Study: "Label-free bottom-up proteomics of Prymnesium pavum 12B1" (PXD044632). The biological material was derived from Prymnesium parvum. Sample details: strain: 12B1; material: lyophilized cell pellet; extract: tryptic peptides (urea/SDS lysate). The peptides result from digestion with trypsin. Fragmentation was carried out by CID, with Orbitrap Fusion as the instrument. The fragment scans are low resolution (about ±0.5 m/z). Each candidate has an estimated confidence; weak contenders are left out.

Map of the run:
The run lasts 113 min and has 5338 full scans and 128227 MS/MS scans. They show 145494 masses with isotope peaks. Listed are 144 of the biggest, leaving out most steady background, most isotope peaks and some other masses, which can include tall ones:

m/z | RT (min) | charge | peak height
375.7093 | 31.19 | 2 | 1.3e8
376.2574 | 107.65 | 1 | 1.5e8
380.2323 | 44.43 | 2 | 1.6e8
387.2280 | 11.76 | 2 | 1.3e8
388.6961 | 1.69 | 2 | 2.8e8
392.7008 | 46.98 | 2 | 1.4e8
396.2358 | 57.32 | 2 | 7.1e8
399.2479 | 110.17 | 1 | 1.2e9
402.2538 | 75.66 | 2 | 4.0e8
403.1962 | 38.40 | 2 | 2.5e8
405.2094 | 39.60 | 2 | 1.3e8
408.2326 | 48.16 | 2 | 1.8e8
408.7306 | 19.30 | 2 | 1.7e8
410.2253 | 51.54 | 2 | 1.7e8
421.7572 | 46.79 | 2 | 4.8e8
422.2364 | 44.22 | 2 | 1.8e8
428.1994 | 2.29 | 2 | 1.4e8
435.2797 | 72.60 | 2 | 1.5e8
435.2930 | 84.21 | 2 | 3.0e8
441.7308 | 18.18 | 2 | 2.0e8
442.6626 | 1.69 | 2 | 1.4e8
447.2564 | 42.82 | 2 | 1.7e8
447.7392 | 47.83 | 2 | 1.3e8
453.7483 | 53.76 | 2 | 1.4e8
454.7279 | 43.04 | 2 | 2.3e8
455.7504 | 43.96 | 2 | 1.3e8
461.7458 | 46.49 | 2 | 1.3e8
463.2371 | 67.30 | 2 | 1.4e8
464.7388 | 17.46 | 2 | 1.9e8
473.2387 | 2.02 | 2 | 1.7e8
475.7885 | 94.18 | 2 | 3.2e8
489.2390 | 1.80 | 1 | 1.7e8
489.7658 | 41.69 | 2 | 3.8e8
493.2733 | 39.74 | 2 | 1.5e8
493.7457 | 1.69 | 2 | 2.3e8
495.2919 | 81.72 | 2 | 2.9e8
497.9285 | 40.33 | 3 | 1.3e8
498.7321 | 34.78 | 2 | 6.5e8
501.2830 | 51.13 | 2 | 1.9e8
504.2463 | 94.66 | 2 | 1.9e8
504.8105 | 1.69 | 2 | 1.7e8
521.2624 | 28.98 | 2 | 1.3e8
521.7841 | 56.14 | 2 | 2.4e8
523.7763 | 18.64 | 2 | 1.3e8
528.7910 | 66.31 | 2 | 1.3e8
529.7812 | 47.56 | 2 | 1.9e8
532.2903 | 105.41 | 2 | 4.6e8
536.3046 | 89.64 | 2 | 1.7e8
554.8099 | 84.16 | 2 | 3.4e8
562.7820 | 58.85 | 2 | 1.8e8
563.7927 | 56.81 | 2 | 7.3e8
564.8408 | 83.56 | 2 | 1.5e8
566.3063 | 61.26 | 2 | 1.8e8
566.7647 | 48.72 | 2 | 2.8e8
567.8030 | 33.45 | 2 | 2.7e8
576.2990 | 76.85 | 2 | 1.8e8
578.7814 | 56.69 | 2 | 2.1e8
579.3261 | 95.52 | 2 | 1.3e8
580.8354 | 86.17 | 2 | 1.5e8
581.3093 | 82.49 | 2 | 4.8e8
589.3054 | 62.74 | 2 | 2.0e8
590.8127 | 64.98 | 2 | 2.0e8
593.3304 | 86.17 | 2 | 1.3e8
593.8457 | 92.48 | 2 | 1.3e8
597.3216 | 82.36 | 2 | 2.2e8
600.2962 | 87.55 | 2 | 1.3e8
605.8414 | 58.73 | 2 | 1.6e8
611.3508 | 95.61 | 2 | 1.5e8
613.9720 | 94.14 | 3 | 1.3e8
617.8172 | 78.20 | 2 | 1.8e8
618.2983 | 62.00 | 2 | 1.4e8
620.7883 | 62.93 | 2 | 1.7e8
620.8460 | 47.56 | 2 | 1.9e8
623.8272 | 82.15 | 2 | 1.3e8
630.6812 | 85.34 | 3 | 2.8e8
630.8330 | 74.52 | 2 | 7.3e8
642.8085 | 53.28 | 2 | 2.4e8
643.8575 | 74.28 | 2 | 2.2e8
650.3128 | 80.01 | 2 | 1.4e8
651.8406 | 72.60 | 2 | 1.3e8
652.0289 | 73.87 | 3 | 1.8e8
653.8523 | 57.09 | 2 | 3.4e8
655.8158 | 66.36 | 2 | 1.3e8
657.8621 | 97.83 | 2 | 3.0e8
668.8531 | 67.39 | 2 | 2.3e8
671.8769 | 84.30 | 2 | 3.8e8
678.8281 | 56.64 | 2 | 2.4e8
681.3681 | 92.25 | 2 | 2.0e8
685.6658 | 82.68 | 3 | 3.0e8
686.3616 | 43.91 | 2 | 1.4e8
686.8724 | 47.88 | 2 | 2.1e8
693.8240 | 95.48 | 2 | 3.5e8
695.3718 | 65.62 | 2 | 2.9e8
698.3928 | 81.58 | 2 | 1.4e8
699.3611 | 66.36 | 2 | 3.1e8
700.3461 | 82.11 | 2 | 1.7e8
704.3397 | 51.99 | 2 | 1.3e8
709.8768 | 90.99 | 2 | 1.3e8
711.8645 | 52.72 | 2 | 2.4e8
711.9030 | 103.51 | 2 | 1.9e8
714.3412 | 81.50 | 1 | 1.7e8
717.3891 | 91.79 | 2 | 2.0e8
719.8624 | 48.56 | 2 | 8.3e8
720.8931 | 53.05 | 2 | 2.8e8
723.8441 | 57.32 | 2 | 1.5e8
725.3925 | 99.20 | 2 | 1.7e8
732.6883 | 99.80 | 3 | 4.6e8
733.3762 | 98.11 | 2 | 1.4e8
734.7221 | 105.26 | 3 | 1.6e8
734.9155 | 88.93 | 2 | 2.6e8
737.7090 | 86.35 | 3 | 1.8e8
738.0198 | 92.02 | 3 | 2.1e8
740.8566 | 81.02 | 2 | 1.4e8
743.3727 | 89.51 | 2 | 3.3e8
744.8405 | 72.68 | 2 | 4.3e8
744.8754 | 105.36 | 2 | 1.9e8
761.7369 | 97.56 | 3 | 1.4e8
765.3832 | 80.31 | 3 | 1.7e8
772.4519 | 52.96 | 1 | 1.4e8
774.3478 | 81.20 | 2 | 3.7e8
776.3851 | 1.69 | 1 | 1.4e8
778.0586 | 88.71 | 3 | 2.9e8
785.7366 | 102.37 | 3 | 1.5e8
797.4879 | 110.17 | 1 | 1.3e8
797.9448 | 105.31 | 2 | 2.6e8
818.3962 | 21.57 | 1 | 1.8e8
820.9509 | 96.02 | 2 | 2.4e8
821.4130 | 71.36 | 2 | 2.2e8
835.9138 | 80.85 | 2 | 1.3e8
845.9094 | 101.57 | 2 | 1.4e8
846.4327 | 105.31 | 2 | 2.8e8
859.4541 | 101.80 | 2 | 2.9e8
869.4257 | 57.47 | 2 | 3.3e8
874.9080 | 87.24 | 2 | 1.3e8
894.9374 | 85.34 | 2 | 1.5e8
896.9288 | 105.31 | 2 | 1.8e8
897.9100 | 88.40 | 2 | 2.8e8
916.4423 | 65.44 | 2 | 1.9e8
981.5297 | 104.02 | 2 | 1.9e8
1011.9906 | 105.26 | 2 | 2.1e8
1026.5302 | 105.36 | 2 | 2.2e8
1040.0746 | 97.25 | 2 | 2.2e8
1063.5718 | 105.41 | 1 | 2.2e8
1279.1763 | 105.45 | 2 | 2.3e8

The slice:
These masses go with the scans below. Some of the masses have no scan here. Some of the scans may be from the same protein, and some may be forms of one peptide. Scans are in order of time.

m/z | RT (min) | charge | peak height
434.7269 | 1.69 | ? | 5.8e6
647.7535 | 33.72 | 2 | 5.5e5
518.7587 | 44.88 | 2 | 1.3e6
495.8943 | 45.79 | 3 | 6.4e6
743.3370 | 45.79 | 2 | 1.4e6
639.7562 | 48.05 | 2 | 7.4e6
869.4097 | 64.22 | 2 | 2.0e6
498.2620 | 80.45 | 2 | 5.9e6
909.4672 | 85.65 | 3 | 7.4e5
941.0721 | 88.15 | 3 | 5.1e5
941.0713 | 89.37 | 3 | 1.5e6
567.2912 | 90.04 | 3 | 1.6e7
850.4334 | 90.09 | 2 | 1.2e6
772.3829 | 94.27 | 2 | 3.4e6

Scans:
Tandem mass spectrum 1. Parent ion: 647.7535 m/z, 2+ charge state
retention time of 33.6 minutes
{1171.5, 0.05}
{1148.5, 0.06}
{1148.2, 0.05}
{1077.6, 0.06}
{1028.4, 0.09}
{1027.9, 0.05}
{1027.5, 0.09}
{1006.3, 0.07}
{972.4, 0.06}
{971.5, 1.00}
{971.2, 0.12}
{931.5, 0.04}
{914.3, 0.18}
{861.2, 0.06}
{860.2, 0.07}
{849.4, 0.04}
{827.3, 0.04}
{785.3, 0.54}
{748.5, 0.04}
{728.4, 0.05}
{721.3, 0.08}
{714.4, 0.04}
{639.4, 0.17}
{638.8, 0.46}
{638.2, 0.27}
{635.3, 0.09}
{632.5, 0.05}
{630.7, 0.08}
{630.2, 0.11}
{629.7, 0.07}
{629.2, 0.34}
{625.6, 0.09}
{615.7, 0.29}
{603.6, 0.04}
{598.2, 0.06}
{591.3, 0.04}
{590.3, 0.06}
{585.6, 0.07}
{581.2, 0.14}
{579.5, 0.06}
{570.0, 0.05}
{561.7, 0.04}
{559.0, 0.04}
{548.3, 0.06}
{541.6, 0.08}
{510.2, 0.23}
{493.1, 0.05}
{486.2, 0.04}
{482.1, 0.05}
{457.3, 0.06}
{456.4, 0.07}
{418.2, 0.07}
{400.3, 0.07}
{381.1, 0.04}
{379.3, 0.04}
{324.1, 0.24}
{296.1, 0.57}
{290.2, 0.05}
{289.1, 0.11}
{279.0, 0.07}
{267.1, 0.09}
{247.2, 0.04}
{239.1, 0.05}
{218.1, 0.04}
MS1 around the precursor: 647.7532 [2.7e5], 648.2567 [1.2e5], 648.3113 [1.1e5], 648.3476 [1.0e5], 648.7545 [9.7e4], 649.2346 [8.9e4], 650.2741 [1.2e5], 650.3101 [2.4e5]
Peak assignments:
  218.1 y2 +AK
  289.1 y3 +A
  418.2 y4 +E
  581.2 y5 +Y
  728.4 y6 +M[Oxidation]
  785.3 y7 +G
  914.3 y8 +E
  971.5 y9 +G
  486.2 y9²⁺
  324.1 b2 +C[Carbamidomethyl]Y
  381.1 b3 +G
  510.2 b4 +E
  714.4 b6 +GM[Oxidation]
  1006.3 b8 +YE
  1148.5 b10 +AA
  296.1 a2
  482.1 a4
  638.8 precursor-H2O²⁺
  972.4 y9 isotope
Possible identities:
  C[Carbamidomethyl]YGEGM[Oxidation]YEAAK - secure

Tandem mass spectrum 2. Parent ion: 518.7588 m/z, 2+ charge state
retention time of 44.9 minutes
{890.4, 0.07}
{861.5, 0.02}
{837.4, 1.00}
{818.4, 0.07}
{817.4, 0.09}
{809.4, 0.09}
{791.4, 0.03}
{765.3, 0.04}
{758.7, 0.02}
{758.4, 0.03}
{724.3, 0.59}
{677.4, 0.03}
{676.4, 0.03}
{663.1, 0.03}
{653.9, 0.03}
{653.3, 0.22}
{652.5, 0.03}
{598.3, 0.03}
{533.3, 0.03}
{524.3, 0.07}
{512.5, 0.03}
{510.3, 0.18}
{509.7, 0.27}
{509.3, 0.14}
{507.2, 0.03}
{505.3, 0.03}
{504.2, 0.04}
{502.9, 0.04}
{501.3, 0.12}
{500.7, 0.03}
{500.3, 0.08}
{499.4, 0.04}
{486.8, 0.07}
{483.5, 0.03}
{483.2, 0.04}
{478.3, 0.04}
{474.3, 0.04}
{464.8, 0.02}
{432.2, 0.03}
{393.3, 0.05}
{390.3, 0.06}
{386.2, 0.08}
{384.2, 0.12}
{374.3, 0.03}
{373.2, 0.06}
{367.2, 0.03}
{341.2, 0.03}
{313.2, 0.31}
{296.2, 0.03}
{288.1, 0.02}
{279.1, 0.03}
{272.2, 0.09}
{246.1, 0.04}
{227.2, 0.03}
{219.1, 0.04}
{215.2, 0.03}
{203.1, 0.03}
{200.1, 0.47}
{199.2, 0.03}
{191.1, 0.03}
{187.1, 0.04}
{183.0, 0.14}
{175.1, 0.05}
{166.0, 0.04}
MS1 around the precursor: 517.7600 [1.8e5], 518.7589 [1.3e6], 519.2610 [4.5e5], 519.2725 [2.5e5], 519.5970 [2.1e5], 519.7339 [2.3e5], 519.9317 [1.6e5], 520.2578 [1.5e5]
Peak assignments:
  246.1 y2 +VK
  393.3 y3 +M[Oxidation]
  524.3 y4 +M
  653.3 y5 +E
  724.3 y6 +A
  837.4 y7 +L
  200.1 b2 +AQ
  313.2 b3 +L
  384.2 b4 +A
  791.4 b7 +EMM[Oxidation]
  890.4 b8 +V
  507.2 y4-NH3
  183.0 b2-NH3
  296.2 b3-NH3
  367.2 b4-NH3
  509.7 precursor-H2O²⁺
Possible identities:
  AQLAEMM[Oxidation]VK - probable
  AQLAEM[Oxidation]MVK - outside chance
The peaks do not settle the modification site.

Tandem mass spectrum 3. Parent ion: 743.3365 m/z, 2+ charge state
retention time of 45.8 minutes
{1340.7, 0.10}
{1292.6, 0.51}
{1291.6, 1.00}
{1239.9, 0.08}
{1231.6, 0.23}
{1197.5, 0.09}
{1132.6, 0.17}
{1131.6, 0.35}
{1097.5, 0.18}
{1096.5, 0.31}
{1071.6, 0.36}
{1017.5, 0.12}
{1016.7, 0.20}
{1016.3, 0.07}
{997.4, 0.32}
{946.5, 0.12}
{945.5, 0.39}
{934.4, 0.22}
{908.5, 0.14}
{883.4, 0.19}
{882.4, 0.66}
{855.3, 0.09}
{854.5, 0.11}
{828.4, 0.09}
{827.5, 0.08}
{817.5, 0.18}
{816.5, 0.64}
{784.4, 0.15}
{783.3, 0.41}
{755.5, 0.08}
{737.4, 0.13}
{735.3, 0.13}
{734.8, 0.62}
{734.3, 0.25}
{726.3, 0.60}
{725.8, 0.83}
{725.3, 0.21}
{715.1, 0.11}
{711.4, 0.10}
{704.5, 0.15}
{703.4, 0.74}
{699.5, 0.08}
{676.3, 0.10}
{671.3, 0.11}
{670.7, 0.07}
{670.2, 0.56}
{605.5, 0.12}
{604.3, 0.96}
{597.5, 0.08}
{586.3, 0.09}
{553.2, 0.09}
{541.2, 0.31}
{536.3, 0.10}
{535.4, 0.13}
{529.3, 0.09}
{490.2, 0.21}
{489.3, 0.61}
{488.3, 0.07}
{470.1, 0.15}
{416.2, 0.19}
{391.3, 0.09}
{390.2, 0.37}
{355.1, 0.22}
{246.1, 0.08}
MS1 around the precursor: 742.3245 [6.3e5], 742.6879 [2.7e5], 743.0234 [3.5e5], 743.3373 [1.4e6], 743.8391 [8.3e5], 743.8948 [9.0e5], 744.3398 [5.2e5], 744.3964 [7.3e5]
Peak assignments:
  390.2 y3 +TNR
  489.3 y4 +V
  604.3 y5 +D
  703.4 y6 +V
  816.5 y7 +L
  945.5 y8 +E
  1016.7 y9 +A
  1131.6 y10 +D
  1291.6 y11 +C[Carbamidomethyl]
  715.1 y12²⁺ +H
  355.1 b3 +GHC[Carbamidomethyl]
  470.1 b4 +D
  541.2 b5 +A
  670.2 b6 +E
  783.3 b7 +L
  882.4 b8 +V
  997.4 b9 +D
  1096.5 b10 +V
  1197.5 b11 +T
  586.3 y5-H2O
  734.8 precursor-H2O²⁺
  391.3 y3 isotope
  490.2 y4 isotope
  605.5 y5 isotope
  704.5 y6 isotope
  784.4 b7 isotope
  817.5 y7 isotope
  883.4 b8 isotope
  946.5 y8 isotope
  1017.5 y9 isotope
  1097.5 b10 isotope
  1132.6 y10 isotope
  1292.6 y11 isotope
Possible identities:
  GHC[Carbamidomethyl]DAELVDVTNR - secure

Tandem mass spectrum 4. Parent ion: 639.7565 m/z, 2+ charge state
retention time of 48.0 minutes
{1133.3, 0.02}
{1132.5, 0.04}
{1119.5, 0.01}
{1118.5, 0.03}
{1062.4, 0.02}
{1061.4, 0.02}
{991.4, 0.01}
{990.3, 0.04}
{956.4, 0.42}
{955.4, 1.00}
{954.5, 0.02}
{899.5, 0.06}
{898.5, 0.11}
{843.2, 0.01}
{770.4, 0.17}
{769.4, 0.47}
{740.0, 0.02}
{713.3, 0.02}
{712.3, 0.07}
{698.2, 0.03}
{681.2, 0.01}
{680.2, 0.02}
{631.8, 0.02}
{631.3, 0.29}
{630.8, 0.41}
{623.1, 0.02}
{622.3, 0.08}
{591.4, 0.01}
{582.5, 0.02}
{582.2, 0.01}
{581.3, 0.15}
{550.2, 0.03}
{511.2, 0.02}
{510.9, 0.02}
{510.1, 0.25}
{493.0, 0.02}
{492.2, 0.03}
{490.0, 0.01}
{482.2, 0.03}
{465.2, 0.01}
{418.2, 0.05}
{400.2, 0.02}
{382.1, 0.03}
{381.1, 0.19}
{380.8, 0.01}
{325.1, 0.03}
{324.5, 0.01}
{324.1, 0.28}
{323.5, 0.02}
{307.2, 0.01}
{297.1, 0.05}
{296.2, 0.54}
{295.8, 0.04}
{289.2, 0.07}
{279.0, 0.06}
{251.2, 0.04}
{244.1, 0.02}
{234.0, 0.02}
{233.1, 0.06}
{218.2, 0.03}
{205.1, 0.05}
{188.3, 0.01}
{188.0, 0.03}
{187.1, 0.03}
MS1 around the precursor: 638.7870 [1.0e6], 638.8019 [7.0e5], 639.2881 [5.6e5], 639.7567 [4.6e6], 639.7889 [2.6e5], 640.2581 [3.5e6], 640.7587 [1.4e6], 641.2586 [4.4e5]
Relative to scan 1, the neutral mass is about 15.99 Da lighter. Shared peaks include that scan's b2, b3, b4, y2, y3, y4 and y5. Moved by the same mass: that scan's b6 to 698.2, b8 to 990.3, b10 to 1132.5, y6 to 712.3, y7 to 769.4.
Peak assignments:
  218.2 y2 +AK
  289.2 y3 +A
  418.2 y4 +E
  581.3 y5 +Y
  712.3 y6 +M
  769.4 y7 +G
  898.5 y8 +E
  955.4 y9 +G
  1118.5 y10 +Y
  324.1 b2 +C[Carbamidomethyl]Y
  381.1 b3 +G
  510.1 b4 +E
  698.2 b6 +GM
  990.3 b8 +YE
  1061.4 b9 +A
  1132.5 b10 +A
  400.2 y4-H2O
  492.2 b4-H2O
  680.2 b6-H2O
  296.2 a2
  482.2 a4
  630.8 precursor-H2O²⁺
  382.1 b3 isotope
  582.2 y5 isotope
  681.2 b6-H2O isotope
  713.3 y6 isotope
  770.4 y7 isotope
  899.5 y8 isotope
  956.4 y9 isotope
  991.4 b8 isotope
  1062.4 b9 isotope
  1119.5 y10 isotope
  1133.3 b10 isotope
Possible identities:
  C[Carbamidomethyl]YGEGMYEAAK - secure

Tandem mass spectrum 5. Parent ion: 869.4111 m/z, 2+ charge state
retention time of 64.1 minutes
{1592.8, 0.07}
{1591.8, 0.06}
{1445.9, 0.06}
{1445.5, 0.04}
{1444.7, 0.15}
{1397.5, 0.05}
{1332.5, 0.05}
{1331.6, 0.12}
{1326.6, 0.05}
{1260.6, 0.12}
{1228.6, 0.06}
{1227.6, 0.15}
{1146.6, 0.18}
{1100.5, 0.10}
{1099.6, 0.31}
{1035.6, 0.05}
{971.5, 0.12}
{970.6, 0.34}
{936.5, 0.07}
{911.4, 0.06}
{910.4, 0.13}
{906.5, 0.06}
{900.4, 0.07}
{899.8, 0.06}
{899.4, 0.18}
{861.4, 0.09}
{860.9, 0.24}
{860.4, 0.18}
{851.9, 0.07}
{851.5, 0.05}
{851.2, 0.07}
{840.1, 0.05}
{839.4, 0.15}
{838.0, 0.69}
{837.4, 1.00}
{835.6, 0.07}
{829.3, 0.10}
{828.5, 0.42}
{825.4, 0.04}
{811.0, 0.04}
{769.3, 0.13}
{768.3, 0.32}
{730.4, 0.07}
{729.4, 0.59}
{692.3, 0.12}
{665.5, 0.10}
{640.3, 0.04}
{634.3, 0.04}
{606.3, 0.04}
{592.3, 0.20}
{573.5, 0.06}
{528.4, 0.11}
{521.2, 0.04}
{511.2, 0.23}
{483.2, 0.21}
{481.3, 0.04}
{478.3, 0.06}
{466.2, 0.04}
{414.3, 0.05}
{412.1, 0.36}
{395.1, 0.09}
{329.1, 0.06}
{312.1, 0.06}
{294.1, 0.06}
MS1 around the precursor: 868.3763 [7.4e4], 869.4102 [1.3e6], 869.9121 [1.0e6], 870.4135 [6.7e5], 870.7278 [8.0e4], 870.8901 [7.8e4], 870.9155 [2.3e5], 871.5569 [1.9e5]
Peak assignments:
  294.1 y2 +M[Oxidation]K
  478.3 y4 +AL
  592.3 y5 +N
  729.4 y6 +H
  828.5 y7 +V
  899.4 y8 +A
  970.6 y9 +A
  1099.6 y10 +E
  1227.6 y11 +Q
  1326.6 y12 +V
  692.3 y13²⁺ +G
  412.1 b4
  511.2 b5 +V
  768.3 b7 +QE
  839.4 b8 +A
  910.4 b9 +A
  1146.6 b11 +VH
  1260.6 b12 +N
  1331.6 b13 +A
  1444.7 b14 +L
  1591.8 b15 +M[Oxidation]
  395.1 b4-NH3
  483.2 a5
  860.4 precursor-H2O²⁺
  730.4 y6 isotope
  769.3 b7 isotope
  911.4 b9 isotope
  971.5 y9 isotope
  1100.5 y10 isotope
  1228.6 y11 isotope
  1332.5 b13 isotope
  1592.8 b15 isotope
Possible identities:
  [Gln->pyro-Glu]-QNEGVQEAAVHNALM[Oxidation]K - secure

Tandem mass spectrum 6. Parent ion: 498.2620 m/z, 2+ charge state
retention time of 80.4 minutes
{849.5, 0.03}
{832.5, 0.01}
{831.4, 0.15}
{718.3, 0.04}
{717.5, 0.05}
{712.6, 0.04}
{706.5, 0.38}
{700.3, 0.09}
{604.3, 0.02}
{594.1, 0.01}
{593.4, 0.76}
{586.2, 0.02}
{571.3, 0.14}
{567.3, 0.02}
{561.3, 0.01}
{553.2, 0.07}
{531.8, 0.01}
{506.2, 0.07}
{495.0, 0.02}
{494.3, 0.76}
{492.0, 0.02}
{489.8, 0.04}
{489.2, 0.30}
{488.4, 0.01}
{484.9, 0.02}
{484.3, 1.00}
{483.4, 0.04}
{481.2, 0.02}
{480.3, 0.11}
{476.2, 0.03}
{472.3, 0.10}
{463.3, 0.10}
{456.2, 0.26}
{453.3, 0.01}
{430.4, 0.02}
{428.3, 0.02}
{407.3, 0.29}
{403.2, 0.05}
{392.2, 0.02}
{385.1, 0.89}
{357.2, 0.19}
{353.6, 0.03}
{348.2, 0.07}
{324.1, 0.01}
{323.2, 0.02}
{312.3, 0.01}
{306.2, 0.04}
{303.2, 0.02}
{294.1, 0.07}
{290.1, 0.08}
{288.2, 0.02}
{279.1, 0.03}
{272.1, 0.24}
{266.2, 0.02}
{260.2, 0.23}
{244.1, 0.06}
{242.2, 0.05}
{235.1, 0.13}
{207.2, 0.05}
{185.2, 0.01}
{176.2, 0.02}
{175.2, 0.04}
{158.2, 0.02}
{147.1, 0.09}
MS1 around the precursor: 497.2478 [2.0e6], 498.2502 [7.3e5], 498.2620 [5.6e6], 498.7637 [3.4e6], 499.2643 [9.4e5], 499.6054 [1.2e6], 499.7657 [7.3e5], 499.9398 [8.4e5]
Peak assignments:
  147.1 y1 +K
  260.2 y2 +I
  407.3 y3 +F
  494.3 y4 +S
  593.4 y5 +V
  706.5 y6 +I
  290.1 b2 +EC[Carbamidomethyl]
  403.2 b3 +I
  242.2 y2-H2O
  476.2 y4-H2O
  272.1 b2-H2O
  385.1 b3-H2O
  484.3 b4-H2O
  571.3 b5-H2O
  831.4 b7-H2O
  489.2 precursor-H2O²⁺
  832.5 b7-H2O isotope
Possible identities:
  EC[Carbamidomethyl]IVSFIK - secure

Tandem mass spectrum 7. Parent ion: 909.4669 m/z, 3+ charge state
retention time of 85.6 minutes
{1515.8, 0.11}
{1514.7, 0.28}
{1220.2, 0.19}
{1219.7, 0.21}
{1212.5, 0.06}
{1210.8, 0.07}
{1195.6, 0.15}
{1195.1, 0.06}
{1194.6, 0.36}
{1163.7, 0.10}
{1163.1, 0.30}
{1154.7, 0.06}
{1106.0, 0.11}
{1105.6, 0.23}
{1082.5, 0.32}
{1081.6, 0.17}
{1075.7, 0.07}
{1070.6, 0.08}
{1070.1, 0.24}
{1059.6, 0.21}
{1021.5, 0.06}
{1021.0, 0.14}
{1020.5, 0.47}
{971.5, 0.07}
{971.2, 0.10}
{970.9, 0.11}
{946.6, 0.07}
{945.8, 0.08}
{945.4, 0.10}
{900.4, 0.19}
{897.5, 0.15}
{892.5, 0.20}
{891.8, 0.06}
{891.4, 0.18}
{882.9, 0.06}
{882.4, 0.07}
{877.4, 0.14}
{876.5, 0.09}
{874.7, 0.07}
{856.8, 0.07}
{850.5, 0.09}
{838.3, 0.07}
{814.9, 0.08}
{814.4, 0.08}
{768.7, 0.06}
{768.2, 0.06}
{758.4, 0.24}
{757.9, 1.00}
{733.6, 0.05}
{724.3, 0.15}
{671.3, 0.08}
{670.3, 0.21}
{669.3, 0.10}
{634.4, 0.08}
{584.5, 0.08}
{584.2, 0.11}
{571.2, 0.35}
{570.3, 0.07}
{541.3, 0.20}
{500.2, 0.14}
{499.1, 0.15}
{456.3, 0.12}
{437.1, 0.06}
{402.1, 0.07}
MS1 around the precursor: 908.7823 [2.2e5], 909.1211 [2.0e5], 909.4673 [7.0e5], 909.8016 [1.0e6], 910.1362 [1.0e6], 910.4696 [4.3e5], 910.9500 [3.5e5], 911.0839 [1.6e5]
Peak assignments:
  634.4 y6
  733.6 y7 +V
  945.4 y9 +PD
  1059.6 y10 +N
  1514.7 y14
  757.9 y14²⁺
  814.4 y15²⁺ +L
  970.9 y18²⁺ +QNA
  1020.5 y19²⁺ +V
  1070.1 y20²⁺ +V
  1105.6 y21²⁺ +A
  1163.1 y22²⁺ +D
  1219.7 y23²⁺ +I
  402.1 b3 +QC[Carbamidomethyl]I
  1212.5 b11
  891.4 b16²⁺
  1210.8 y23-H2O²⁺
  499.1 b4-H2O
  570.3 b5-H2O
  571.2 b5-NH3
  669.3 b6-H2O
  670.3 b6-NH3
  768.2 b7-H2O
  1081.6 b10-H2O
  1082.5 b10-NH3
  1194.6 b11-H2O
  882.4 b16-H2O²⁺
  671.3 b6-NH3 isotope
  1515.8 y14 isotope
Possible identities:
  QC[Carbamidomethyl]IDAVVQNALPETKNPDVVSTTVK - secure

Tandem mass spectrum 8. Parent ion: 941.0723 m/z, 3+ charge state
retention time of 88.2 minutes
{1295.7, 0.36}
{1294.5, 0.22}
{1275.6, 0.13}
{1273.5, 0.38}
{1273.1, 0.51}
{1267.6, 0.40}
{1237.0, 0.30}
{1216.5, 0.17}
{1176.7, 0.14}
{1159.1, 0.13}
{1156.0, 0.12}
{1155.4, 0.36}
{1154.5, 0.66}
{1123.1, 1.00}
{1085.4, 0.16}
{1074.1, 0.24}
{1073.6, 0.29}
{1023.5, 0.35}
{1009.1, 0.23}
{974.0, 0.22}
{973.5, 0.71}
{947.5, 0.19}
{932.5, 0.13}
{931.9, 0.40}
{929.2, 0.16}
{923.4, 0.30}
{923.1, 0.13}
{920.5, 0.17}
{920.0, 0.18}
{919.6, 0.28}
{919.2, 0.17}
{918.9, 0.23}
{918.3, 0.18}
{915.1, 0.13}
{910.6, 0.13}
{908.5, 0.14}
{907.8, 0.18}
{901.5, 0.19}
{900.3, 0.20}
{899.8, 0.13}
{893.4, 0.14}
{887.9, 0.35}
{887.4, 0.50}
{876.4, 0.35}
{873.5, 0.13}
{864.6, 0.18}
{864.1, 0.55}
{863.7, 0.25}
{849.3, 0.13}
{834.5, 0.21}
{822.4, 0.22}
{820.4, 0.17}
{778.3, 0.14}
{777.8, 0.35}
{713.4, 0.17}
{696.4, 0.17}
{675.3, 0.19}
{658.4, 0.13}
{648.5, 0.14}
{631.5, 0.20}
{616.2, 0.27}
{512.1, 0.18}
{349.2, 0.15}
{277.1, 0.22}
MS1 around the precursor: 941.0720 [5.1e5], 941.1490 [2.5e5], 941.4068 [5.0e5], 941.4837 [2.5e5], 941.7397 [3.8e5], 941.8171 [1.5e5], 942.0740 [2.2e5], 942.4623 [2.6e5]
Peak assignments:
  349.2 y3 +DSK
  675.3 y5 +YY
  822.4 y6 +M[Oxidation]
  1023.5 y8 +SN
  1154.5 y9 +M
  1267.6 y10 +L
  893.4 y14²⁺
  1085.4 y17²⁺ +NNR
  1159.1 y18²⁺ +M[Oxidation]
  1216.5 y19²⁺ +D
  1273.1 y20²⁺ +I
  849.3 y20³⁺
  277.1 b2 +IY
  696.4 b11²⁺
  777.8 b12²⁺ +Y
  834.5 b13²⁺ +L
  900.3 b14²⁺ +M
  1074.1 b17²⁺ +SNM[Oxidation]
  1156.0 b18²⁺ +Y
  1237.0 b19²⁺ +Y
  1294.5 b20²⁺ +D
  658.4 y5-NH3
  918.3 y7-H2O
  512.1 y4 or y8²⁺
  1155.4 y9 isotope
Possible identities:
  IYIDM[Oxidation]NNRPEEYLMSNM[Oxidation]YYDSK - secure

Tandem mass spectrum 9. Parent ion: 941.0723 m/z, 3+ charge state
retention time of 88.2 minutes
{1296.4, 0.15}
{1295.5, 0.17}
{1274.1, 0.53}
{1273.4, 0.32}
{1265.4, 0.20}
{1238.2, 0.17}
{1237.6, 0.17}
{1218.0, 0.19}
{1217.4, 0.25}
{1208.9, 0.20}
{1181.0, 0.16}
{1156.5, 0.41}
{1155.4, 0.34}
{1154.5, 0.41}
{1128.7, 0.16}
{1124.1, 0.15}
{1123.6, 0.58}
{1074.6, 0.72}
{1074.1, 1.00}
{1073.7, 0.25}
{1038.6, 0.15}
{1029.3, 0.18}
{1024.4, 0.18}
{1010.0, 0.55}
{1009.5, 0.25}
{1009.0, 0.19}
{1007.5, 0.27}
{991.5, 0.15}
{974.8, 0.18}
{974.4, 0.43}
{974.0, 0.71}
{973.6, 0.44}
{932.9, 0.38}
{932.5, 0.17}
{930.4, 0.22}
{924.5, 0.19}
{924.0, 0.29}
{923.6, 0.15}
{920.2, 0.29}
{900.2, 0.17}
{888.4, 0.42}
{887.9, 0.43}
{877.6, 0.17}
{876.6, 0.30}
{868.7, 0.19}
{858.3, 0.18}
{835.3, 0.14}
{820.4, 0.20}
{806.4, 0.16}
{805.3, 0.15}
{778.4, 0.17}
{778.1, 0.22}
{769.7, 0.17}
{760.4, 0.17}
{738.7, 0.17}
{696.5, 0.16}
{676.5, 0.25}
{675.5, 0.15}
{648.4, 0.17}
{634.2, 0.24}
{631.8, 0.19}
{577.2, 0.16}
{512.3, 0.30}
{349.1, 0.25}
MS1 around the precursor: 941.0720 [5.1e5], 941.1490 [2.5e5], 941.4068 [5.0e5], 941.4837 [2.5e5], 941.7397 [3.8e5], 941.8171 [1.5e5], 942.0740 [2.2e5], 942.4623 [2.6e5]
The same precursor as scan 8 and at about the same time. A modification may sit on another residue here, which would move the fragments between the two sites. Shared peaks include that scan's b11²⁺, b12²⁺, b17²⁺, y3, y5, y9 and y20²⁺.
Peak assignments:
  349.1 y3 +DSK
  512.3 y4 +Y
  675.5 y5 +Y
  806.4 y6 +M
  1007.5 y8 +SN
  1154.5 y9 +M[Oxidation]
  1273.4 y20²⁺
  631.8 b10²⁺
  696.5 b11²⁺ +E
  778.1 b12²⁺ +Y
  1074.1 b17²⁺
  634.2 b5-H2O or y10²⁺
  1155.4 y9 isotope
Possible identities:
  IYIDM[Oxidation]NNRPEEYLM[Oxidation]SNMYYDSK - secure

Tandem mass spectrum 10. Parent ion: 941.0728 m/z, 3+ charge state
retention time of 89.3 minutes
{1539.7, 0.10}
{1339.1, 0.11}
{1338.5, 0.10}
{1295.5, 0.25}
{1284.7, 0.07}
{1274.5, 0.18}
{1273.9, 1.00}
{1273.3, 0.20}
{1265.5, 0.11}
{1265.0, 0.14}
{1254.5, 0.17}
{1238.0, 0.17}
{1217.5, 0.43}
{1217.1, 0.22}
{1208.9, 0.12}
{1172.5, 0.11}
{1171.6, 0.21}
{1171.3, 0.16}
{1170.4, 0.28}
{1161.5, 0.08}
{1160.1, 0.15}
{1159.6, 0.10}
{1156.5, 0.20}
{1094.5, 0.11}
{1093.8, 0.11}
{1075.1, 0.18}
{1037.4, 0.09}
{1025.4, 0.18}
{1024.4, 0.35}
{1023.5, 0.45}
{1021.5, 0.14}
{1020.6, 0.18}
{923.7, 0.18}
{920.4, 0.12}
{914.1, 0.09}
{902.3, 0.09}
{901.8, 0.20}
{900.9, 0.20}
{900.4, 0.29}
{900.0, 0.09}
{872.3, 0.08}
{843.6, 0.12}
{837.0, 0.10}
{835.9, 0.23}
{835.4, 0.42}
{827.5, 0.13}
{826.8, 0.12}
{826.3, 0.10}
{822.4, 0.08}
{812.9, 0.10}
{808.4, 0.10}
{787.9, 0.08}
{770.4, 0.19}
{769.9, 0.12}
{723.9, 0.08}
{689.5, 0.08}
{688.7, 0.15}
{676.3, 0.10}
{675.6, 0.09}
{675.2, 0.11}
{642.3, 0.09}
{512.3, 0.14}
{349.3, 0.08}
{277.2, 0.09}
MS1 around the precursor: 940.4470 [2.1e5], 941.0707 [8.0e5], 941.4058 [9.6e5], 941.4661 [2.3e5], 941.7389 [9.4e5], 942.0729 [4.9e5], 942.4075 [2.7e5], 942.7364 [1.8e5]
Same precursor as scan 8. A modification may sit on another residue here, which would move the fragments between the two sites. Recurring here: that scan's b2, b14²⁺, y3, y5, y6, y8 and y20²⁺.
Peak assignments:
  349.3 y3 +DSK
  512.3 y4 +Y
  675.2 y5 +Y
  822.4 y6 +M[Oxidation]
  1023.5 y8 +SN
  1170.4 y9 +M[Oxidation]
  642.3 y10²⁺ +L
  723.9 y11²⁺ +Y
  1093.8 y17²⁺
  1273.3 y20²⁺ +IDM
  277.2 b2 +IY
  1020.6 b8
  688.7 b11²⁺ +PEE
  769.9 b12²⁺ +Y
  826.8 b13²⁺ +L
  900.0 b14²⁺ +M[Oxidation]
  1338.5 b21²⁺
  1265.5 y10-H2O
  1021.5 b8 isotope
  1024.4 y8 isotope
  1171.3 y9 isotope
Possible identities:
  IYIDMNNRPEEYLM[Oxidation]SNM[Oxidation]YYDSK - secure

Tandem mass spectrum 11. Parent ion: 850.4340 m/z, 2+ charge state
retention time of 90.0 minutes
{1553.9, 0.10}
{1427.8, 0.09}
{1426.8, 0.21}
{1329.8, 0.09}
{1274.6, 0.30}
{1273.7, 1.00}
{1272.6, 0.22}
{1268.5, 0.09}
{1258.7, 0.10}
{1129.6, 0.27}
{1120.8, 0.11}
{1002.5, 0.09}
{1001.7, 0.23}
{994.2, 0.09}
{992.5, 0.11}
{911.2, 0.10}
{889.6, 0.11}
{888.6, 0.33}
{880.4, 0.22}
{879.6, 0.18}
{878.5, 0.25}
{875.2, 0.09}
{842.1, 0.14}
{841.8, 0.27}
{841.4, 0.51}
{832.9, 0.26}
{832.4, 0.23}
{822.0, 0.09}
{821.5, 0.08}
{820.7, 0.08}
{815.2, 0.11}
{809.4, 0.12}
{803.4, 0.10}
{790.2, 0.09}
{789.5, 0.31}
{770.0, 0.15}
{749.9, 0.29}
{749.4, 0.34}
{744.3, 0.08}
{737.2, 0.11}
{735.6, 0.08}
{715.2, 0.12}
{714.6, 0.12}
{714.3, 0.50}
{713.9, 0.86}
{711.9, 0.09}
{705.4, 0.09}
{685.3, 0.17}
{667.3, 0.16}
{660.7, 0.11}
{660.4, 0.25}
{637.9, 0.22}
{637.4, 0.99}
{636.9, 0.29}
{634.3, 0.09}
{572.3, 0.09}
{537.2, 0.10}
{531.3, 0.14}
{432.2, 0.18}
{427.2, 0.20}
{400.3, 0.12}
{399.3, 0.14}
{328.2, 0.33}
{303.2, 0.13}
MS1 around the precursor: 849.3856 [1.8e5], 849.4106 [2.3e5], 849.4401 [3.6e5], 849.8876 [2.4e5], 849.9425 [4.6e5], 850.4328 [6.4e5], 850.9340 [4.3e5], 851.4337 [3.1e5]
Peak assignments:
  303.2 y2 +KR
  432.2 y3 +E
  531.3 y4 +V
  660.4 y5 +E
  789.5 y6 +E
  888.6 y7 +V
  1001.7 y8 +L
  1129.6 y9 +Q
  1258.7 y10 +E
  1329.8 y11 +A
  1426.8 y12 +P
  713.9 y12²⁺
  749.4 y13²⁺ +A
  815.2 y14²⁺ +M
  1268.5 b12
  841.4 precursor-H2O²⁺
  889.6 y7 isotope
  1002.5 y8 isotope
  1427.8 y12 isotope
Possible identities:
  AMAPAEQLVEEVEKR - secure

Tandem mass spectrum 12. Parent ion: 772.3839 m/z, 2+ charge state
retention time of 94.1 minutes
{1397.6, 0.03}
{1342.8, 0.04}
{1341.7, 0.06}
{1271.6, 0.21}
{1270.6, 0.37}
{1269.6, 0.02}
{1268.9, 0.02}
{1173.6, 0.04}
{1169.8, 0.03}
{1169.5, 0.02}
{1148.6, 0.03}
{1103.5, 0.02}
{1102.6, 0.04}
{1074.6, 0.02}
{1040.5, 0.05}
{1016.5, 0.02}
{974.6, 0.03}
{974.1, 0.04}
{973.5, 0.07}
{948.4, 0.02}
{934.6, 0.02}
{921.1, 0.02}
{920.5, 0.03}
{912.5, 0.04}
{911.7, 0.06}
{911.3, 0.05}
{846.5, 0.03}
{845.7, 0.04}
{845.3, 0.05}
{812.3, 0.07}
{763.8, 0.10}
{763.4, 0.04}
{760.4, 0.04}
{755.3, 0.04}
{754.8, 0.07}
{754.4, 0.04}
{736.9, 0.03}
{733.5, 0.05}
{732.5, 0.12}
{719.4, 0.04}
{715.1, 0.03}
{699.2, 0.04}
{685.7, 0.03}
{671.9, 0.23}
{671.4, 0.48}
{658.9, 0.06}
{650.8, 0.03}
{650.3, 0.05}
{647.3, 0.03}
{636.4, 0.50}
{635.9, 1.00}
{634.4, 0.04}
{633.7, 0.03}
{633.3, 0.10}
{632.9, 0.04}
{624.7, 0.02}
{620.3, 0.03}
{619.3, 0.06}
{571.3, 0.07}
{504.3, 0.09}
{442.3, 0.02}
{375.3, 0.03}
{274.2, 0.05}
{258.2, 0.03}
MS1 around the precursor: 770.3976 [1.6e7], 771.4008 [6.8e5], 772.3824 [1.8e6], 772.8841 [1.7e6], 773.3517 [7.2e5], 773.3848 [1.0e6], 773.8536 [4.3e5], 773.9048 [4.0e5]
Compared with scan 11, this peptide measures about 156.10 Da lighter. Moved by the same mass: scan 11's y4 to 375.3 (y3 here), y5 to 504.3 (y4 here), y6 to 633.3 (y5 here), y7 to 732.5 (y6 here), y9 to 973.5 (y8 here).
Peak assignments:
  375.3 y3 +VEK
  504.3 y4 +E
  633.3 y5 +E
  732.5 y6 +V
  973.5 y8 +QL
  1102.6 y9 +E
  1173.6 y10 +A
  1270.6 y11 +P
  635.9 y11²⁺
  1341.7 y12 +A
  671.4 y12²⁺
  736.9 y13²⁺ +M
  274.2 b3 +AMA
  442.3 b5 +PA
  571.3 b6 +E
  812.3 b8 +QL
  911.3 b9 +V
  1040.5 b10 +E
  1169.5 b11 +E
  1397.6 b13 +VE
  258.2 y2-H2O
  763.4 precursor-H2O²⁺
  733.5 y6 isotope
  1103.5 y9 isotope
  1271.6 y11 isotope
  1342.8 y12 isotope
Possible identities:
  AMAPAEQLVEEVEK - secure

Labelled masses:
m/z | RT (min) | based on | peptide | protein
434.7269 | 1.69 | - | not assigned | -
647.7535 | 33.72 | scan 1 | C[Carbamidomethyl]YGEGM[Oxidation]YEAAK | Clathrin heavy chain (A0AB34J4Q6)
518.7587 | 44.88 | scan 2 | AQLAEMM[Oxidation]VK (site uncertain) | Clathrin heavy chain (A0AB34J4Q6)
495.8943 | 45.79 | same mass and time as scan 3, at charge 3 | GHC[Carbamidomethyl]DAELVDVTNR | Clathrin heavy chain (A0AB34J4Q6)
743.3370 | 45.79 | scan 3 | GHC[Carbamidomethyl]DAELVDVTNR | Clathrin heavy chain (A0AB34J4Q6)
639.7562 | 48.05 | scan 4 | C[Carbamidomethyl]YGEGMYEAAK | Clathrin heavy chain (A0AB34J4Q6)
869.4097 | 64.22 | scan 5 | [Gln->pyro-Glu]-QNEGVQEAAVHNALM[Oxidation]K | Clathrin heavy chain (A0AB34J4Q6)
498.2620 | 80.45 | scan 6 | EC[Carbamidomethyl]IVSFIK | Clathrin heavy chain (A0AB34J4Q6)
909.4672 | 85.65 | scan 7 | QC[Carbamidomethyl]IDAVVQNALPETKNPDVVSTTVK | Clathrin heavy chain (A0AB34J4Q6)
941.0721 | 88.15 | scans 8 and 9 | IYIDM[Oxidation]NNRPEEYLM[Oxidation]SNMYYDSK | Clathrin heavy chain (A0AB34J4Q6)
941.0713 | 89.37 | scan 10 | IYIDMNNRPEEYLM[Oxidation]SNM[Oxidation]YYDSK | Clathrin heavy chain (A0AB34J4Q6)
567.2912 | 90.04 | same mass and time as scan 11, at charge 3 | AMAPAEQLVEEVEKR | Clathrin heavy chain (A0AB34J4Q6)
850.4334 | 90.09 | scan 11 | AMAPAEQLVEEVEKR | Clathrin heavy chain (A0AB34J4Q6)
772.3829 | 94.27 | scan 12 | AMAPAEQLVEEVEK | Clathrin heavy chain (A0AB34J4Q6)

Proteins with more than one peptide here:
- Scans 1, 2, 3, 4, 5, 6, 7, 8, 9, 10, 11 and 12: 9 peptides of Clathrin heavy chain (AB1Y20_005212, A0AB34J4Q6). These scans cover residues 239-253, 267-304, 325-337, 370-394, 515-531 and 606-616 of its 1069 residues.